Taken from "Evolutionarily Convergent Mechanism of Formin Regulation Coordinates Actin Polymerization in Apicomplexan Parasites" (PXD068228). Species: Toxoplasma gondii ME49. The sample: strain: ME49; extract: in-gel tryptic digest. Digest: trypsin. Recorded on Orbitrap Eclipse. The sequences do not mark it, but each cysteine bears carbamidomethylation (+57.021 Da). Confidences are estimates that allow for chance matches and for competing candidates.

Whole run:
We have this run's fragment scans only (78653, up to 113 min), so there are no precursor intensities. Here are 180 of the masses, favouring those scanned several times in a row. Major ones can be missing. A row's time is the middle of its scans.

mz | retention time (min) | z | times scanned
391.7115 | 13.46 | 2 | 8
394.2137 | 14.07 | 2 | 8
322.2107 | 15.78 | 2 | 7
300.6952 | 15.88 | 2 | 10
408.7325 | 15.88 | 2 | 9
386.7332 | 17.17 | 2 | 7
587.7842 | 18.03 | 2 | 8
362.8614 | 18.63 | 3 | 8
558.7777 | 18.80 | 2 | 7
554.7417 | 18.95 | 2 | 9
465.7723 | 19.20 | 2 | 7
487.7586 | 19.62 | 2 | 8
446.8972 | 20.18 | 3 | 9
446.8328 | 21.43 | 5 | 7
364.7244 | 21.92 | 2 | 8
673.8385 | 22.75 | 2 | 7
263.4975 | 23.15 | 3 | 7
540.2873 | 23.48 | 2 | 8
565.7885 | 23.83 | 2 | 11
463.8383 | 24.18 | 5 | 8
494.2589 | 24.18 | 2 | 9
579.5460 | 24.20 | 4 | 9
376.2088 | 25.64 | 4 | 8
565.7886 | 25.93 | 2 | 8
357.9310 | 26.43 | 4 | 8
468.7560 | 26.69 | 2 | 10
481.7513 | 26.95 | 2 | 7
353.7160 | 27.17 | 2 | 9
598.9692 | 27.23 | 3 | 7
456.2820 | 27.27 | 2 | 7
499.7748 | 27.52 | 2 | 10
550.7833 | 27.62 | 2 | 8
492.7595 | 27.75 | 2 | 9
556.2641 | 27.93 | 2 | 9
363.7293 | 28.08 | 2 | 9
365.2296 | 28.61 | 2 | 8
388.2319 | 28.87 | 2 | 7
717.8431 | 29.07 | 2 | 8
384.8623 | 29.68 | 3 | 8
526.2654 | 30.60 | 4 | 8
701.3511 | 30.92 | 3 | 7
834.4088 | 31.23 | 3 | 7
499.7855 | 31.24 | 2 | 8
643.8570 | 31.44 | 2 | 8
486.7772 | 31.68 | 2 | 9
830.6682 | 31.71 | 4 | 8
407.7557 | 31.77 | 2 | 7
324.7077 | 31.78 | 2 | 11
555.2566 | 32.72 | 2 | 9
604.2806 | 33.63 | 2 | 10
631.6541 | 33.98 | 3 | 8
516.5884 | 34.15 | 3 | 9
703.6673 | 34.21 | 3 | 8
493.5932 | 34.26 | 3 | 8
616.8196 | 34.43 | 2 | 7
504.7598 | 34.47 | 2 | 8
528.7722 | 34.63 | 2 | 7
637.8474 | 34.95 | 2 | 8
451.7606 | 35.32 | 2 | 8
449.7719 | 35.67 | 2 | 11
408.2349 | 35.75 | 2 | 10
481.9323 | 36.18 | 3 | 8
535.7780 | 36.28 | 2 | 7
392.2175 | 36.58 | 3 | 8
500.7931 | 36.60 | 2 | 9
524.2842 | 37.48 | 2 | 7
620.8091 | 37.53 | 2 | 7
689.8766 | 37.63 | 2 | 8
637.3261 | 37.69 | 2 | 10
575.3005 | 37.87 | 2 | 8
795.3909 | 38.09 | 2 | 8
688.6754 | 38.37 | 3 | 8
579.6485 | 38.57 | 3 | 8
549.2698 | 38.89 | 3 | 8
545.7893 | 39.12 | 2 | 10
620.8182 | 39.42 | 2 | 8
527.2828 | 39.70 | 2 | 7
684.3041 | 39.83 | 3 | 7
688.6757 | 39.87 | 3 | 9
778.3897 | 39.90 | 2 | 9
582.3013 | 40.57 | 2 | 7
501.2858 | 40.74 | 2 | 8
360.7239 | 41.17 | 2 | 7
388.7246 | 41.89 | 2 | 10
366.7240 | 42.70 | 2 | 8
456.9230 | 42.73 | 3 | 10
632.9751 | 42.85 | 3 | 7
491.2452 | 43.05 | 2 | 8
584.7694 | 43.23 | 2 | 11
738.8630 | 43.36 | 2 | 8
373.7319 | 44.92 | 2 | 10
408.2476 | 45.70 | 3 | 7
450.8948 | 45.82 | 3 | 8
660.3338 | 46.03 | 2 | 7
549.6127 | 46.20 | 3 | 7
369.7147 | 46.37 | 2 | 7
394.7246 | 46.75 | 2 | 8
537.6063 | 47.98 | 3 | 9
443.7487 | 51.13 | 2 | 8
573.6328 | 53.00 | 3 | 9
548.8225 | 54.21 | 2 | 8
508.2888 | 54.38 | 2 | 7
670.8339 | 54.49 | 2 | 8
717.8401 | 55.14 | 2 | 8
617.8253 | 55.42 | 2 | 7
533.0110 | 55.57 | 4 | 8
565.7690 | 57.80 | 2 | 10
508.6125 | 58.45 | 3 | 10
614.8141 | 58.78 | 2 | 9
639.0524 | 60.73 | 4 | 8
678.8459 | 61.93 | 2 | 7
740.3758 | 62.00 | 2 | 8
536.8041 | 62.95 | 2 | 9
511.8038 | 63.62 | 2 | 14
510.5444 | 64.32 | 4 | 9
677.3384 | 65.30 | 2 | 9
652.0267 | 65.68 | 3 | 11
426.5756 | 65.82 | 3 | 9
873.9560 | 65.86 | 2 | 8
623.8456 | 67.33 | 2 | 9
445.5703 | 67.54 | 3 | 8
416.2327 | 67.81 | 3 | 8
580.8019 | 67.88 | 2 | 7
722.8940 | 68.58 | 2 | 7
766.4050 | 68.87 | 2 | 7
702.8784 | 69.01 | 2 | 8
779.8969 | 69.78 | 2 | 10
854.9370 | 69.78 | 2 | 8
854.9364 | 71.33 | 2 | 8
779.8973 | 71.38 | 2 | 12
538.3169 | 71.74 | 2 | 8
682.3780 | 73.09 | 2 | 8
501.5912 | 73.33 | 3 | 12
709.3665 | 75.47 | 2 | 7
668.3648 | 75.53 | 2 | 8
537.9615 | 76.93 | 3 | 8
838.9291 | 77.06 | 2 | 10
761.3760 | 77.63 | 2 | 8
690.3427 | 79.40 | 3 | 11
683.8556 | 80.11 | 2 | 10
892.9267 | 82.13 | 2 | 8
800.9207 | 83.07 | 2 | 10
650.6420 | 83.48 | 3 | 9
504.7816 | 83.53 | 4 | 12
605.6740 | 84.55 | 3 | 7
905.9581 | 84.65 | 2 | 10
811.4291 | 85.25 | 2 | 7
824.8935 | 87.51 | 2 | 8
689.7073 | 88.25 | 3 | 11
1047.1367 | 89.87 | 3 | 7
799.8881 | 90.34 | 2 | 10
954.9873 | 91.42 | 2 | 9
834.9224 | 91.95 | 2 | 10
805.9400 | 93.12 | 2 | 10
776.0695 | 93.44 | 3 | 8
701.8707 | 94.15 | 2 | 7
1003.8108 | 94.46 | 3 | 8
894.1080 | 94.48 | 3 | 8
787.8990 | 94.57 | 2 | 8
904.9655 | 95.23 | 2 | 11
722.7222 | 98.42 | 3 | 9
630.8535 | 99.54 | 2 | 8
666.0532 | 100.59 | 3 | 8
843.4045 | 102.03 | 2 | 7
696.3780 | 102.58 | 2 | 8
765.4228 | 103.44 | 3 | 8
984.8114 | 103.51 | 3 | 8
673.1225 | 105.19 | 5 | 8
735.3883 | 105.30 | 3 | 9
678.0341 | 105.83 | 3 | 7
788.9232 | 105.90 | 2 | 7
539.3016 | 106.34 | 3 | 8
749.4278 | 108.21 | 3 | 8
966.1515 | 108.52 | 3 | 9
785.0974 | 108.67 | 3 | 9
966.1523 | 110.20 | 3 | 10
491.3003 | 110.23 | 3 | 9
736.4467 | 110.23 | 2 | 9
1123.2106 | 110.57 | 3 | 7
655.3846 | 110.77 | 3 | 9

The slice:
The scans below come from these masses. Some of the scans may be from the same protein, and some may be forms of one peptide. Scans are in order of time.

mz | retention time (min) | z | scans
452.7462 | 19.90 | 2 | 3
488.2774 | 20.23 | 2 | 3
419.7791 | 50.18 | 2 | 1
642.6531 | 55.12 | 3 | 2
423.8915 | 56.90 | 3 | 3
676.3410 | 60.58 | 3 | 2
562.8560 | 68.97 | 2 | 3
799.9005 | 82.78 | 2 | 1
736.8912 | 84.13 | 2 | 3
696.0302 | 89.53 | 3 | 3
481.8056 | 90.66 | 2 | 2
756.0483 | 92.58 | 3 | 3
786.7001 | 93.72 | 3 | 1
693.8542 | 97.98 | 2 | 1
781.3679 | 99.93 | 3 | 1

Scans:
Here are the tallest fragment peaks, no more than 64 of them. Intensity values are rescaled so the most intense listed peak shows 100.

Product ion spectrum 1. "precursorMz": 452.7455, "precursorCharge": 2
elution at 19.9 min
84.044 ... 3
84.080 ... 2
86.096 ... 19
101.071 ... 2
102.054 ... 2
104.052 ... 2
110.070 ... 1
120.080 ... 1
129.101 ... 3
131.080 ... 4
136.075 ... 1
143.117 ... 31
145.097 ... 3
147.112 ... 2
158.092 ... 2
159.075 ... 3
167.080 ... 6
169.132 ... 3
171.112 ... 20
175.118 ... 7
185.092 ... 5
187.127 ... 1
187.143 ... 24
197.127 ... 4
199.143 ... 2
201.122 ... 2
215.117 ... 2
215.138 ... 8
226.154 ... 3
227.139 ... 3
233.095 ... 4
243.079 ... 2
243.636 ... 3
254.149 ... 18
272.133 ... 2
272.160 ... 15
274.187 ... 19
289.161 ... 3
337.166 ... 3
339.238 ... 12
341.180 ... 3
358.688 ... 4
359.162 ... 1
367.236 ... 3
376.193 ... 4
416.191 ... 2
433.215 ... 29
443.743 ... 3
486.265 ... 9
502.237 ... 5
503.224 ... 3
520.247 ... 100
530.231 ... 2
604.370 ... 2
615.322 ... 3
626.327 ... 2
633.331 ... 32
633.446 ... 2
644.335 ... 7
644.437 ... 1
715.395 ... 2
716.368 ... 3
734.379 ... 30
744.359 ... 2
Best hit: GLTLSGSGGR (prob. 99%)
From: Signal recognition particle receptor subunit beta (TGME49_264440, S8GH99)
Labelled peaks: 175.12 = y1, 289.16 = y3, 376.19 = y4, 433.22 = y5, 520.25 = y6, 633.33 = y7, 734.38 = y8, 171.11 = b2, 272.16 = b3, 158.09 = y1-NH3, 215.12 = y2-NH3, 272.13 = y3-NH3, 359.16 = y4-NH3, 416.19 = y5-NH3, 502.24 = y6-H2O, 503.22 = y6-NH3, 615.32 = y7-H2O, 716.37 = y8-H2O, 358.69 = y8-H2O(2+), 254.15 = b3-H2O, 367.24 = b4-H2O, 143.12 = a2, 443.74 = prec-H2O(2+), 187.14 = internal-LT-CO, 197.13 = internal-LT-H2O, 201.12 = internal-LS, 215.14 = internal-LT, 86.10 = immonium L/I

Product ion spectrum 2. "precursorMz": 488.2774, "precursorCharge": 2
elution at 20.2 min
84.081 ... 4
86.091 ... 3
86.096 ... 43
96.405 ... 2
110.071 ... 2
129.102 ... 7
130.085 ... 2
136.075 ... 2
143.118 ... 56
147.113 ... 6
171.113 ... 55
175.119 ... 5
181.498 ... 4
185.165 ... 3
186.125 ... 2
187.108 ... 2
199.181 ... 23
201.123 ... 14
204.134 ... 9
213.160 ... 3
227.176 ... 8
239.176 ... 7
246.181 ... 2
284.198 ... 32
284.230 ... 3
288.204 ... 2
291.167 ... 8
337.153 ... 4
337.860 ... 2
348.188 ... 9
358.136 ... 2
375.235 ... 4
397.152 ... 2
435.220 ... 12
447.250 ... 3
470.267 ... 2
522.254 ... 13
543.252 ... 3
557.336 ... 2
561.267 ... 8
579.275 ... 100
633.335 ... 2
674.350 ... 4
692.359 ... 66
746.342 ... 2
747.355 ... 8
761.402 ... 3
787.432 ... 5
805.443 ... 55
Best hit: AVLLGSSGSGK (prob. 99%)
From: Signal recognition particle receptor subunit beta (TGME49_264440, S8GH99)
Labelled peaks: 147.11 = y1, 204.13 = y2, 291.17 = y3, 348.19 = y4, 435.22 = y5, 522.25 = y6, 579.28 = y7, 692.36 = y8, 805.44 = y9, 171.11 = b2, 284.20 = b3, 129.10 = y1-H2O, 130.09 = y1-NH3, 186.13 = y2-H2O, 187.11 = y2-NH3, 561.27 = y7-H2O, 674.35 = y8-H2O, 787.43 = y9-H2O, 143.12 = a2, 185.17 = internal-VL-CO, 199.18 = internal-LL-CO, 213.16 = internal-VL, 227.18 = internal-LL, 84.08 = immonium K-NH3, 86.10 = immonium L/I

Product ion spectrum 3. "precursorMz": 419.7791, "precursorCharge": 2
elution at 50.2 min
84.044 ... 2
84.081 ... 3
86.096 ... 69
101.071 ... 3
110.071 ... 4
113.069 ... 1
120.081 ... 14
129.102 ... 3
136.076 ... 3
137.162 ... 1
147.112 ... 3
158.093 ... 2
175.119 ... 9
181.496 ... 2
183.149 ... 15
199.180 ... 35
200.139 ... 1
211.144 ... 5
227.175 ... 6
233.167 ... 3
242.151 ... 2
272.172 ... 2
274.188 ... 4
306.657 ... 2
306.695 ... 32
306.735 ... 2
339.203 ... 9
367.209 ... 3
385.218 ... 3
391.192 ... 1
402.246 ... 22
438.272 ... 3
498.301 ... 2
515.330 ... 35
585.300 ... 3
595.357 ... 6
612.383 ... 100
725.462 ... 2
Best hit: LLPAVAVR (prob. 85%)
From: Helicase, putative (TGME49_261850, S8F7S3)
Labelled peaks: 175.12 = y1, 274.19 = y2, 515.33 = y5, 612.38 = y6, 306.70 = y6(2+), 725.46 = y7, 227.18 = b2, 158.09 = y1-NH3, 498.30 = y5-NH3, 595.36 = y6-NH3, 199.18 = a2, 183.15 = internal-LP-CO, 211.14 = internal-LP, 242.15 = internal-AVA, 339.20 = internal-PAVA, 438.27 = internal-PAVAV, 86.10 = immonium L/I

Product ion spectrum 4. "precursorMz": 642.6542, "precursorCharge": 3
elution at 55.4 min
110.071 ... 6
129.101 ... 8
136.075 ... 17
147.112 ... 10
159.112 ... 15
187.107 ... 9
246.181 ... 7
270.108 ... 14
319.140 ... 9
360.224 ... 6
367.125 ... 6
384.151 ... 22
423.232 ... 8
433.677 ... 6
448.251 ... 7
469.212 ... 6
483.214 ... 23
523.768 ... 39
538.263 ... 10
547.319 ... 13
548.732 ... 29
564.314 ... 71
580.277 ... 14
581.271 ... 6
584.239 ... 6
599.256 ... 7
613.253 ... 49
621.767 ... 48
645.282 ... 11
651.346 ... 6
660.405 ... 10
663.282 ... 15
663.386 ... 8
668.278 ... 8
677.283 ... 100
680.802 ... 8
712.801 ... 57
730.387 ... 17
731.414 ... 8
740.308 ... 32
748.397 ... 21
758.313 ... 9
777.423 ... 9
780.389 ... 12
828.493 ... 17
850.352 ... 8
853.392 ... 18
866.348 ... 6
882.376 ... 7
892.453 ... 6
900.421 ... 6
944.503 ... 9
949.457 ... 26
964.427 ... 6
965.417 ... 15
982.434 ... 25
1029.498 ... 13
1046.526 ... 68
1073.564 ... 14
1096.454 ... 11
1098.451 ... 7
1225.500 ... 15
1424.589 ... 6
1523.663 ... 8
Best hit: ILEHAPSPVEICSCSVK (prob. 99%)
From: Signal recognition particle receptor subunit beta (TGME49_264440, S8GH99)
Labelled peaks: 147.11 = y1, 246.18 = y2, 580.28 = y5, 740.31 = y6, 853.39 = y7, 982.43 = y8, 564.31 = b5, 748.40 = b7, 423.23 = b8(2+), 1073.56 = b10, 129.10 = y1-H2O, 964.43 = y8-H2O, 581.27 = y10-NH3(2+), 730.39 = b7-H2O, 110.07 = immonium H
Probably co-isolated: SVEM(ox)HHEVMEQAVPGDNVGFNVK [z=4] - 187.11 = b2, 360.22 = y3, 663.39 = y6, 777.42 = y7, 866.35 = b7, 892.45 = y8, 965.42 = b8, 1046.53 = y10, 1096.45 = b9, 1225.50 = b10, 1424.59 = b12, 1523.66 = b13

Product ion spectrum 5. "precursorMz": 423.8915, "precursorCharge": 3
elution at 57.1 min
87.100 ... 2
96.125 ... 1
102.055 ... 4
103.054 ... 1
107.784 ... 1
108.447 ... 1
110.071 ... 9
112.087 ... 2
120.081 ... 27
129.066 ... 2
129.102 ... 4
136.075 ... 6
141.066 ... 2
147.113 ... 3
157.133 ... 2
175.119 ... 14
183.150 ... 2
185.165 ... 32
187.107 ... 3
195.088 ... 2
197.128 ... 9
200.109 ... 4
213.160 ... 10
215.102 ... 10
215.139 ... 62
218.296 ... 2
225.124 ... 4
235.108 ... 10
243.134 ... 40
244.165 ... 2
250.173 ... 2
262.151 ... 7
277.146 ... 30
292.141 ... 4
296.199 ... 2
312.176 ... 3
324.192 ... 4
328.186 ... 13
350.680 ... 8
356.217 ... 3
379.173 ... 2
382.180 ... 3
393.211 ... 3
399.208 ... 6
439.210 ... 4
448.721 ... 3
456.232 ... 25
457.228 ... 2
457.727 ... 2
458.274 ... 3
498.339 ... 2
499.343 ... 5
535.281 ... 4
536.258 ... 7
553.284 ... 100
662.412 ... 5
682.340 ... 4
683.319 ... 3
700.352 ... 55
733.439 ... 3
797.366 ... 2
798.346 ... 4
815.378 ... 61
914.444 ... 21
Best hit: IELVDFPGHSR (prob. 99%)
From: Signal recognition particle receptor subunit beta (TGME49_264440, S8GH99)
Labelled peaks: 175.12 = y1, 262.15 = y2, 399.21 = y3, 200.11 = y3(2+), 456.23 = y4, 553.28 = y5, 277.15 = y5(2+), 700.35 = y6, 350.68 = y6(2+), 815.38 = y7, 914.44 = y8, 457.73 = y8(2+), 243.13 = b2, 356.22 = b3, 382.18 = y3-NH3, 536.26 = y5-NH3, 682.34 = y6-H2O, 683.32 = y6-NH3, 797.37 = y7-H2O, 798.35 = y7-NH3, 448.72 = y8-H2O(2+), 225.12 = b2-H2O, 215.14 = a2, 185.17 = internal-LV-CO, 187.11 = internal-VD-CO, 195.09 = internal-GH, 213.16 = internal-LV, 215.10 = internal-VD, 292.14 = internal-PGH, 328.19 = internal-LVD, 379.17 = internal-PGHS, 439.21 = internal-FPGH, 457.23 = internal-ELVD, 102.06 = immonium E, 110.07 = immonium H, 112.09 = immonium R-NH3, 120.08 = immonium F

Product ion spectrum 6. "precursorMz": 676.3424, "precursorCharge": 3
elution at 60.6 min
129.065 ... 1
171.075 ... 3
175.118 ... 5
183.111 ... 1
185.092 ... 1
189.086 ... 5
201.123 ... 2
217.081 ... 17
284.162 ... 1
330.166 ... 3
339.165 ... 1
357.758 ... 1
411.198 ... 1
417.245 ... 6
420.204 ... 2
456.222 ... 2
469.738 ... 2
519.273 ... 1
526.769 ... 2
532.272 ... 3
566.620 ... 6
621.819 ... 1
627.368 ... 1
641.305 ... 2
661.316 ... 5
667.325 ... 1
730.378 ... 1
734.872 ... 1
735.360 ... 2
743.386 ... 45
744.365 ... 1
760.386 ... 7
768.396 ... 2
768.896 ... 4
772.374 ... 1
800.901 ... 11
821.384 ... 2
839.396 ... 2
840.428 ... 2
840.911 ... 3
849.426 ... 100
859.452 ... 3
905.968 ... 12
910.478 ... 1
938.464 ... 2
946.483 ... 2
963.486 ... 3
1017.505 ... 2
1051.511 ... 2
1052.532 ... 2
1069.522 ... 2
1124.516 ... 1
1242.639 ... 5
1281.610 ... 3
Best hit: TDLPDSRPQASVVEDIER (prob. 99%)
From: Signal recognition particle receptor subunit beta (TGME49_264440, S8GH99)
Labelled peaks: 175.12 = y1, 417.25 = y3, 532.27 = y4, 661.32 = y5, 760.39 = y6, 859.45 = y7, 946.48 = y8, 1242.64 = y11, 621.82 = y11(2+), 743.39 = y13(2+), 800.90 = y14(2+), 849.43 = y15(2+), 566.62 = y15(3+), 905.97 = y16(2+), 963.49 = y17(2+), 217.08 = b2, 330.17 = b3, 734.87 = y13-NH3(2+), 840.43 = y15-H2O(2+), 840.91 = y15-NH3(2+), 189.09 = a2, 456.22 = internal-PDSR

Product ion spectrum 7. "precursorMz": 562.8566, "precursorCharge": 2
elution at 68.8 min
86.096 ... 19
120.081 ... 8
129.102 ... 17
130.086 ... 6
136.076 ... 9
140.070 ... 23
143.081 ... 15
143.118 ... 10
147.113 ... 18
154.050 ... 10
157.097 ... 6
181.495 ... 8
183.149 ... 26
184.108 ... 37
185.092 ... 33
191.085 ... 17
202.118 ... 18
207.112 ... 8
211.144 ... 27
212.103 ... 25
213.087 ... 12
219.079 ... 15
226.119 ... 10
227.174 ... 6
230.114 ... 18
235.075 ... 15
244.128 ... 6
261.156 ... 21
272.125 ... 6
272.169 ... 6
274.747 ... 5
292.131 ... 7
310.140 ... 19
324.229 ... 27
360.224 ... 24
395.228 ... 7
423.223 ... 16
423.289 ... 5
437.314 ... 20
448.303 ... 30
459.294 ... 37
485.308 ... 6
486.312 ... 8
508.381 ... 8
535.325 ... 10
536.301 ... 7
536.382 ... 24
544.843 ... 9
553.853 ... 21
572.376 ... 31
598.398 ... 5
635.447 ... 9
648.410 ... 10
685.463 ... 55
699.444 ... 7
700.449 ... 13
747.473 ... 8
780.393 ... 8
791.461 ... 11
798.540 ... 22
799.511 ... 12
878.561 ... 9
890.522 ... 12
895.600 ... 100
Best hit: QTPLLLVVNK (prob. 99%)
From: Signal recognition particle receptor subunit beta (TGME49_264440, S8GH99)
Labelled peaks: 147.11 = y1, 261.16 = y2, 360.22 = y3, 459.29 = y4, 572.38 = y5, 685.46 = y6, 798.54 = y7, 895.60 = y8, 448.30 = y8(2+), 230.11 = b2, 129.10 = y1-H2O, 130.09 = y1-NH3, 244.13 = y2-NH3, 212.10 = b2-H2O, 213.09 = b2-NH3, 310.14 = b3-NH3, 423.22 = b4-NH3, 535.33 = b5-H2O, 648.41 = b6-H2O, 747.47 = b7-H2O, 202.12 = a2, 553.85 = prec-H2O(2+), 183.15 = internal-PL-CO, 211.14 = internal-PL, 227.17 = internal-LL, 324.23 = internal-PLL, 437.31 = internal-PLLL, 536.38 = internal-PLLLV, 635.45 = internal-PLLLVV, 86.10 = immonium L/I

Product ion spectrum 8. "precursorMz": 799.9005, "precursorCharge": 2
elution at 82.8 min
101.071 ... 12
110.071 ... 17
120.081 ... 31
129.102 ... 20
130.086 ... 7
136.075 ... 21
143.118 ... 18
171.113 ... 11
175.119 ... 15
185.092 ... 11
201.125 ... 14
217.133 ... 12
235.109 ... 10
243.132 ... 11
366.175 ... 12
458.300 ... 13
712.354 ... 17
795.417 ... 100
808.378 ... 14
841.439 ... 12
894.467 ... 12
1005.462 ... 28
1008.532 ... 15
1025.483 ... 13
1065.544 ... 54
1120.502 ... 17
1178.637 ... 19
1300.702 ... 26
Best hit: FSGELGNVPYVFNR (prob. 99%)
From: Helicase, putative (TGME49_261850, S8F7S3)
Labelled peaks: 175.12 = y1, 795.42 = y6, 1008.53 = y8, 1065.54 = y9, 1178.64 = y10, 235.11 = b2, 143.12 = internal-LG-CO, 171.11 = internal-LG, 120.08 = immonium F, 136.08 = immonium Y

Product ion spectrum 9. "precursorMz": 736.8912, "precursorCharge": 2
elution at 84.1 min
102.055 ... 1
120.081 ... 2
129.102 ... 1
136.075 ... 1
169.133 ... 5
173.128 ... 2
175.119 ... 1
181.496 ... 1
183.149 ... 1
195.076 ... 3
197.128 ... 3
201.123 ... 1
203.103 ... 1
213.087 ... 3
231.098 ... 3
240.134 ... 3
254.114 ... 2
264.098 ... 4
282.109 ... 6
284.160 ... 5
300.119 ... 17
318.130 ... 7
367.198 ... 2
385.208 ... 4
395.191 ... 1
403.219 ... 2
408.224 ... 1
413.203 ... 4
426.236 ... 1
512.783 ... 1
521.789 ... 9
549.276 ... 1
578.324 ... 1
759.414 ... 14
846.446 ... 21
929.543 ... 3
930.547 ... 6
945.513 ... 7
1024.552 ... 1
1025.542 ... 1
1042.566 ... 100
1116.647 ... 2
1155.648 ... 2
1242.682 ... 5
Best hit: ETSLPVSPLSWTR (prob. 99%)
From: Signal recognition particle receptor subunit beta (TGME49_264440, S8GH99)
Labelled peaks: 175.12 = y1, 549.28 = y4, 759.41 = y6, 846.45 = y7, 945.51 = y8, 1042.57 = y9, 521.79 = y9(2+), 1155.65 = y10, 578.32 = y10(2+), 1242.68 = y11, 231.10 = b2, 318.13 = b3, 1024.55 = y9-H2O, 1025.54 = y9-NH3, 512.78 = y9-H2O(2+), 213.09 = b2-H2O, 300.12 = b3-H2O, 413.20 = b4-H2O, 102.06 = a1, 203.10 = a2, 169.13 = internal-PV-CO, 173.13 = internal-SL-CO, 197.13 = internal-PV, 201.12 = internal-SL, 284.16 = internal-PVS, 385.21 = internal-SPLS

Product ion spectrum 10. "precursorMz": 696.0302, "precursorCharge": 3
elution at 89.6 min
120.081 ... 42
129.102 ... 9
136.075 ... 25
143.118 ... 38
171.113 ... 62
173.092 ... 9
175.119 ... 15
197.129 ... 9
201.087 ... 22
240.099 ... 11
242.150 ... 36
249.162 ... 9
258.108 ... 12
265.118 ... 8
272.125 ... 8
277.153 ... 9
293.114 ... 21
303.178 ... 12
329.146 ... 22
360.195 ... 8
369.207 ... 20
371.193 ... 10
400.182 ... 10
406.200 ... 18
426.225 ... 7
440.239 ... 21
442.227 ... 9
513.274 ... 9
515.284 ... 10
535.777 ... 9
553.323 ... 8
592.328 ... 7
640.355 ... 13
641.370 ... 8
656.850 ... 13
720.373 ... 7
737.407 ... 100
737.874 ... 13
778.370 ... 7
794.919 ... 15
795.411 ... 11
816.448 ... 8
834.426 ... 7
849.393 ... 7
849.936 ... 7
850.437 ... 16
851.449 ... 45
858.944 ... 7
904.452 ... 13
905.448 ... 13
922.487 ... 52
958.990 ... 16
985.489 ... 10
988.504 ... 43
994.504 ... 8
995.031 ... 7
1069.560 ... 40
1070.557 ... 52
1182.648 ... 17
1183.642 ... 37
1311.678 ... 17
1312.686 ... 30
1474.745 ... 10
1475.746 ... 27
Best hit: VAAEQLYELFANPSLHQR (prob. 99%)
From: Signal recognition particle receptor subunit beta (TGME49_264440, S8GH99)
Labelled peaks: 175.12 = y1, 303.18 = y2, 440.24 = y3, 553.32 = y4, 640.36 = y5, 737.41 = y6, 369.21 = y6(2+), 851.45 = y7, 426.23 = y7(2+), 922.49 = y8, 1069.56 = y9, 1182.65 = y10, 1311.68 = y11, 1474.75 = y12, 737.87 = y12(2+), 171.11 = b2, 242.15 = b3, 371.19 = b4, 904.45 = b8, 720.37 = y6-NH3, 834.43 = y7-NH3, 905.45 = y8-NH3, 849.94 = y14-NH3(2+), 985.49 = y17-NH3(2+), 143.12 = a2, 173.09 = internal-AE-CO, 201.09 = internal-AE, 240.10 = internal-EQ-H2O, 249.16 = internal-LY-CO, 258.11 = internal-EQ, 265.12 = internal-YE-CO, 272.13 = internal-AAE, 277.15 = internal-LY, 293.11 = internal-YE, 329.15 = internal-AEQ, 400.18 = internal-AAEQ, 406.20 = internal-LYE, 442.23 = internal-AEQL, 120.08 = immonium F, 136.08 = immonium Y, 1070.56 = y9 iso1

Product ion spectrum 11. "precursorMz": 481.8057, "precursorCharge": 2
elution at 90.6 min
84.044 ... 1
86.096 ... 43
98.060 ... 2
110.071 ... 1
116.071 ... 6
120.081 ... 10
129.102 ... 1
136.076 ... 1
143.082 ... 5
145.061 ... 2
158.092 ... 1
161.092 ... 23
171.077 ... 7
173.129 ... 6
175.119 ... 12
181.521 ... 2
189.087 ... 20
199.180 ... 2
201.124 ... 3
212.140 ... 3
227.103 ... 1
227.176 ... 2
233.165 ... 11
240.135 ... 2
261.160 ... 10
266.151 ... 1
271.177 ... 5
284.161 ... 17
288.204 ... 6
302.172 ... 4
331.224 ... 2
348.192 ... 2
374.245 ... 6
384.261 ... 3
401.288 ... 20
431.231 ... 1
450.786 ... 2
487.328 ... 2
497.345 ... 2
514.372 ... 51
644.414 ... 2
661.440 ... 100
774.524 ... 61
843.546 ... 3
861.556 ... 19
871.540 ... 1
Best hit: TSLFLLLR (prob. 99%)
From: Signal recognition particle receptor subunit beta (TGME49_264440, S8GH99)
Labelled peaks: 175.12 = y1, 288.20 = y2, 401.29 = y3, 514.37 = y4, 661.44 = y5, 331.22 = y5(2+), 774.52 = y6, 861.56 = y7, 189.09 = b2, 302.17 = b3, 158.09 = y1-NH3, 271.18 = y2-NH3, 384.26 = y3-NH3, 497.35 = y4-NH3, 644.41 = y5-NH3, 843.55 = y7-H2O, 171.08 = b2-H2O, 284.16 = b3-H2O, 431.23 = b4-H2O, 161.09 = a2, 173.13 = internal-SL-CO, 199.18 = internal-LL-CO, 201.12 = internal-SL, 227.18 = internal-LL, 233.17 = internal-LF-CO, 261.16 = internal-LF, 348.19 = internal-SLF, 374.25 = internal-LFL, 487.33 = internal-LFLL, 86.10 = immonium L/I, 120.08 = immonium F

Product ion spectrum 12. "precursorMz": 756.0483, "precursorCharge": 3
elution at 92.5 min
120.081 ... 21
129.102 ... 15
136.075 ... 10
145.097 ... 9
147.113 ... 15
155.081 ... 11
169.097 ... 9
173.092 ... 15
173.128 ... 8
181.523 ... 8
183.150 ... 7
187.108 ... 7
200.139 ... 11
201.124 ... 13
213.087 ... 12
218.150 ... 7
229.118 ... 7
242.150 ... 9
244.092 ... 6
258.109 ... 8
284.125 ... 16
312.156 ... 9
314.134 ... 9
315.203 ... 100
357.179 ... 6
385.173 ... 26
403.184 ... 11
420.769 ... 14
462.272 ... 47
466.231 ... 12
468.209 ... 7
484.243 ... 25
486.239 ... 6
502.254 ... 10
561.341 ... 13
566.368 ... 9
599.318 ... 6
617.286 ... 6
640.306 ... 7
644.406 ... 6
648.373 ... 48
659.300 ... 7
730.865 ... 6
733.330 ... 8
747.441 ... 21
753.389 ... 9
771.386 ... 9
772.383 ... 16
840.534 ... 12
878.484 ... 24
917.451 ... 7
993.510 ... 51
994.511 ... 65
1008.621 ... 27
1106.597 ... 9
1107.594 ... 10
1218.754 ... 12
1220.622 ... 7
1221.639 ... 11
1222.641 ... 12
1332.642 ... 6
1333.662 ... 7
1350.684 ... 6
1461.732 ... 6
Best hit: ATETVSSLQENIDMVSVFPAK (prob. 99%)
From: Signal recognition particle receptor subunit beta (TGME49_264440, S8GH99)
Labelled peaks: 147.11 = y1, 218.15 = y2, 315.20 = y3, 462.27 = y4, 561.34 = y5, 648.37 = y6, 747.44 = y7, 878.48 = y8, 993.51 = y9, 1106.60 = y10, 173.09 = b2, 403.18 = b4, 502.25 = b5, 917.45 = b9, 129.10 = y1-H2O, 200.14 = y2-H2O, 201.12 = y2-NH3, 1332.64 = y12-NH3, 730.87 = y13-NH3(2+), 155.08 = b2-H2O, 284.13 = b3-H2O, 385.17 = b4-H2O, 484.24 = b5-H2O, 771.39 = b8-H2O, 145.10 = a2, 169.10 = internal-PA, 187.11 = internal-VS, 229.12 = internal-ID, 242.15 = internal-LQ, 244.09 = internal-EN, 258.11 = internal-QE, 357.18 = internal-ENI, 120.08 = immonium F, 1107.59 = y10 iso1

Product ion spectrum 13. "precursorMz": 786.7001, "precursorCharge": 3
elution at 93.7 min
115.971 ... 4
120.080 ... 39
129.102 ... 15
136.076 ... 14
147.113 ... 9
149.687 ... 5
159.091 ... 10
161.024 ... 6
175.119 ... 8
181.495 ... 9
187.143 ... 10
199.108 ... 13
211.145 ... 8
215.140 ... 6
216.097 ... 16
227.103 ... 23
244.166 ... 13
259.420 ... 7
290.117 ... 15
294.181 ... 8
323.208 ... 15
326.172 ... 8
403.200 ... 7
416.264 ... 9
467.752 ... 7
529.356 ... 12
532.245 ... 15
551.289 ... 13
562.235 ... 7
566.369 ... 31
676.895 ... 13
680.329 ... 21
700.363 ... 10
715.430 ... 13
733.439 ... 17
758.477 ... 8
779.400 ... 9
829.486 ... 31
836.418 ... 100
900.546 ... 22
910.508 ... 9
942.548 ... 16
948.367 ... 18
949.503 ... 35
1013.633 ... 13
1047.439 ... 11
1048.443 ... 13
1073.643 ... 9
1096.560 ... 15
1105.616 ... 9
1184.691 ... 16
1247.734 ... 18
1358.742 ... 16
Best hit: AAM(ox)LEGEDDVTNFIGVEGEAFK (prob. 99%)
From: Signal recognition particle receptor subunit beta (TGME49_264440, S8GH99)
Labelled peaks: 147.11 = y1, 294.18 = y2, 551.29 = y5, 680.33 = y6, 779.40 = y7, 836.42 = y8, 949.50 = y9, 1096.56 = y10, 290.12 = b3, 403.20 = b4, 532.25 = b5, 948.37 = b9, 1047.44 = b10, 129.10 = y1-H2O, 120.08 = immonium F, 1048.44 = b10 iso1

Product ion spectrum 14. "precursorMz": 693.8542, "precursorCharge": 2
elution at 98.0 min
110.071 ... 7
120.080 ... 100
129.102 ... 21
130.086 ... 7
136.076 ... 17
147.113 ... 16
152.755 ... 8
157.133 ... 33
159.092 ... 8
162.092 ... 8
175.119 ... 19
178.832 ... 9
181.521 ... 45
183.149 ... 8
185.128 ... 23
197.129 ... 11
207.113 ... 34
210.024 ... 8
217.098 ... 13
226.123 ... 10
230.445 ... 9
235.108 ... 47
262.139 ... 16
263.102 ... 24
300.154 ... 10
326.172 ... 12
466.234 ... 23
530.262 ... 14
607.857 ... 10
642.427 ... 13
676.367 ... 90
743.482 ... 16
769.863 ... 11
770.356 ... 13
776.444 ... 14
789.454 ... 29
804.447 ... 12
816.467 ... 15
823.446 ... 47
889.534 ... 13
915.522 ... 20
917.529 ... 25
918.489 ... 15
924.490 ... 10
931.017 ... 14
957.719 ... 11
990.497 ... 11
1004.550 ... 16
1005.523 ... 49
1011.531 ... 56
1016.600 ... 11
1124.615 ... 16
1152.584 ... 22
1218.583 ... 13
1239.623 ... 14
Best hit: FSFSELPLGFDK (prob. 99%)
From: Helicase, putative (TGME49_261850, S8F7S3)
Labelled peaks: 147.11 = y1, 262.14 = y2, 466.23 = y4, 676.37 = y6, 789.45 = y7, 918.49 = y8, 1005.52 = y9, 1152.58 = y10, 1239.62 = y11, 235.11 = b2, 129.10 = y1-H2O, 130.09 = y1-NH3, 217.10 = b2-H2O, 207.11 = a2, 263.10 = internal-FD, 530.26 = internal-PLGFD, 120.08 = immonium F

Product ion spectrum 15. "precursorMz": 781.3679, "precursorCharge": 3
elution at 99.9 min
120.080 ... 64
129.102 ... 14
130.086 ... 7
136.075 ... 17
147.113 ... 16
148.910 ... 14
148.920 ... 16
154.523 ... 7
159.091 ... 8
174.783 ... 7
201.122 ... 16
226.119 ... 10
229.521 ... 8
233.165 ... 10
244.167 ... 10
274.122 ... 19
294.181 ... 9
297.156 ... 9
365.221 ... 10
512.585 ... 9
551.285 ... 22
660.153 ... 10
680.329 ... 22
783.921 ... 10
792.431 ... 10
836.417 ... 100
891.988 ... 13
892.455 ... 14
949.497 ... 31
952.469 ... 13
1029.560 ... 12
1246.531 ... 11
Compared with scan 13, the neutral mass is about 16.00 Da lighter. Recurring here: scan 13's y1, y2, y5, y6, y8 and y9. Shifted by that mass: scan 13's b3 to 274.12.
Best hit: AAMLEGEDDVTNFIGVEGEAFK (prob. 90%)
From: Signal recognition particle receptor subunit beta (TGME49_264440, S8GH99)
Labelled peaks: 147.11 = y1, 294.18 = y2, 365.22 = y3, 551.29 = y5, 680.33 = y6, 836.42 = y8, 949.50 = y9, 274.12 = b3, 1246.53 = b12, 129.10 = y1-H2O, 130.09 = y1-NH3, 201.12 = internal-VT, 120.08 = immonium F

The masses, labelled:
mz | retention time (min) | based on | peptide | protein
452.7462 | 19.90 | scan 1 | GLTLSGSGGR | Signal recognition particle receptor subunit beta (S8GH99)
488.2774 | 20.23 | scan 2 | AVLLGSSGSGK | Signal recognition particle receptor subunit beta (S8GH99)
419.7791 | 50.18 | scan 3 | LLPAVAVR | Helicase, putative (S8F7S3)
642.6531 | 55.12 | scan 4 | ILEHAPSPVEICSCSVK | Signal recognition particle receptor subunit beta (S8GH99)
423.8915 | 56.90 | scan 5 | IELVDFPGHSR | Signal recognition particle receptor subunit beta (S8GH99)
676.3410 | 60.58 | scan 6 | TDLPDSRPQASVVEDIER | Signal recognition particle receptor subunit beta (S8GH99)
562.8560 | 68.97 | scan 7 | QTPLLLVVNK | Signal recognition particle receptor subunit beta (S8GH99)
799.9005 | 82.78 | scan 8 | FSGELGNVPYVFNR | Helicase, putative (S8F7S3)
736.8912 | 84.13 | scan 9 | ETSLPVSPLSWTR | Signal recognition particle receptor subunit beta (S8GH99)
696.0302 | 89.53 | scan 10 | VAAEQLYELFANPSLHQR | Signal recognition particle receptor subunit beta (S8GH99)
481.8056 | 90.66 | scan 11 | TSLFLLLR | Signal recognition particle receptor subunit beta (S8GH99)
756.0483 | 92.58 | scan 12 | ATETVSSLQENIDMVSVFPAK | Signal recognition particle receptor subunit beta (S8GH99)
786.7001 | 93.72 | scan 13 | AAM(ox)LEGEDDVTNFIGVEGEAFK | Signal recognition particle receptor subunit beta (S8GH99)
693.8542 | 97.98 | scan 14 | FSFSELPLGFDK | Helicase, putative (S8F7S3)
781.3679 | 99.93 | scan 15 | AAMLEGEDDVTNFIGVEGEAFK | Signal recognition particle receptor subunit beta (S8GH99)

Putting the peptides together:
- Scans 1, 2, 4, 5, 6, 7, 9, 10, 11, 12, 13 and 15: 11 peptides of Signal recognition particle receptor subunit beta (TGME49_264440, S8GH99). These scans cover residues 47-59, 112-121, 130-148, 152-172, 197-207, 236-281 and 291-329 of its 347 residues.
- Scans 3, 8 and 14: 3 peptides of Helicase, putative (TGME49_261850, S8F7S3). These scans cover residues 151-158, 1280-1293 and 2238-2249 of its 2576 residues.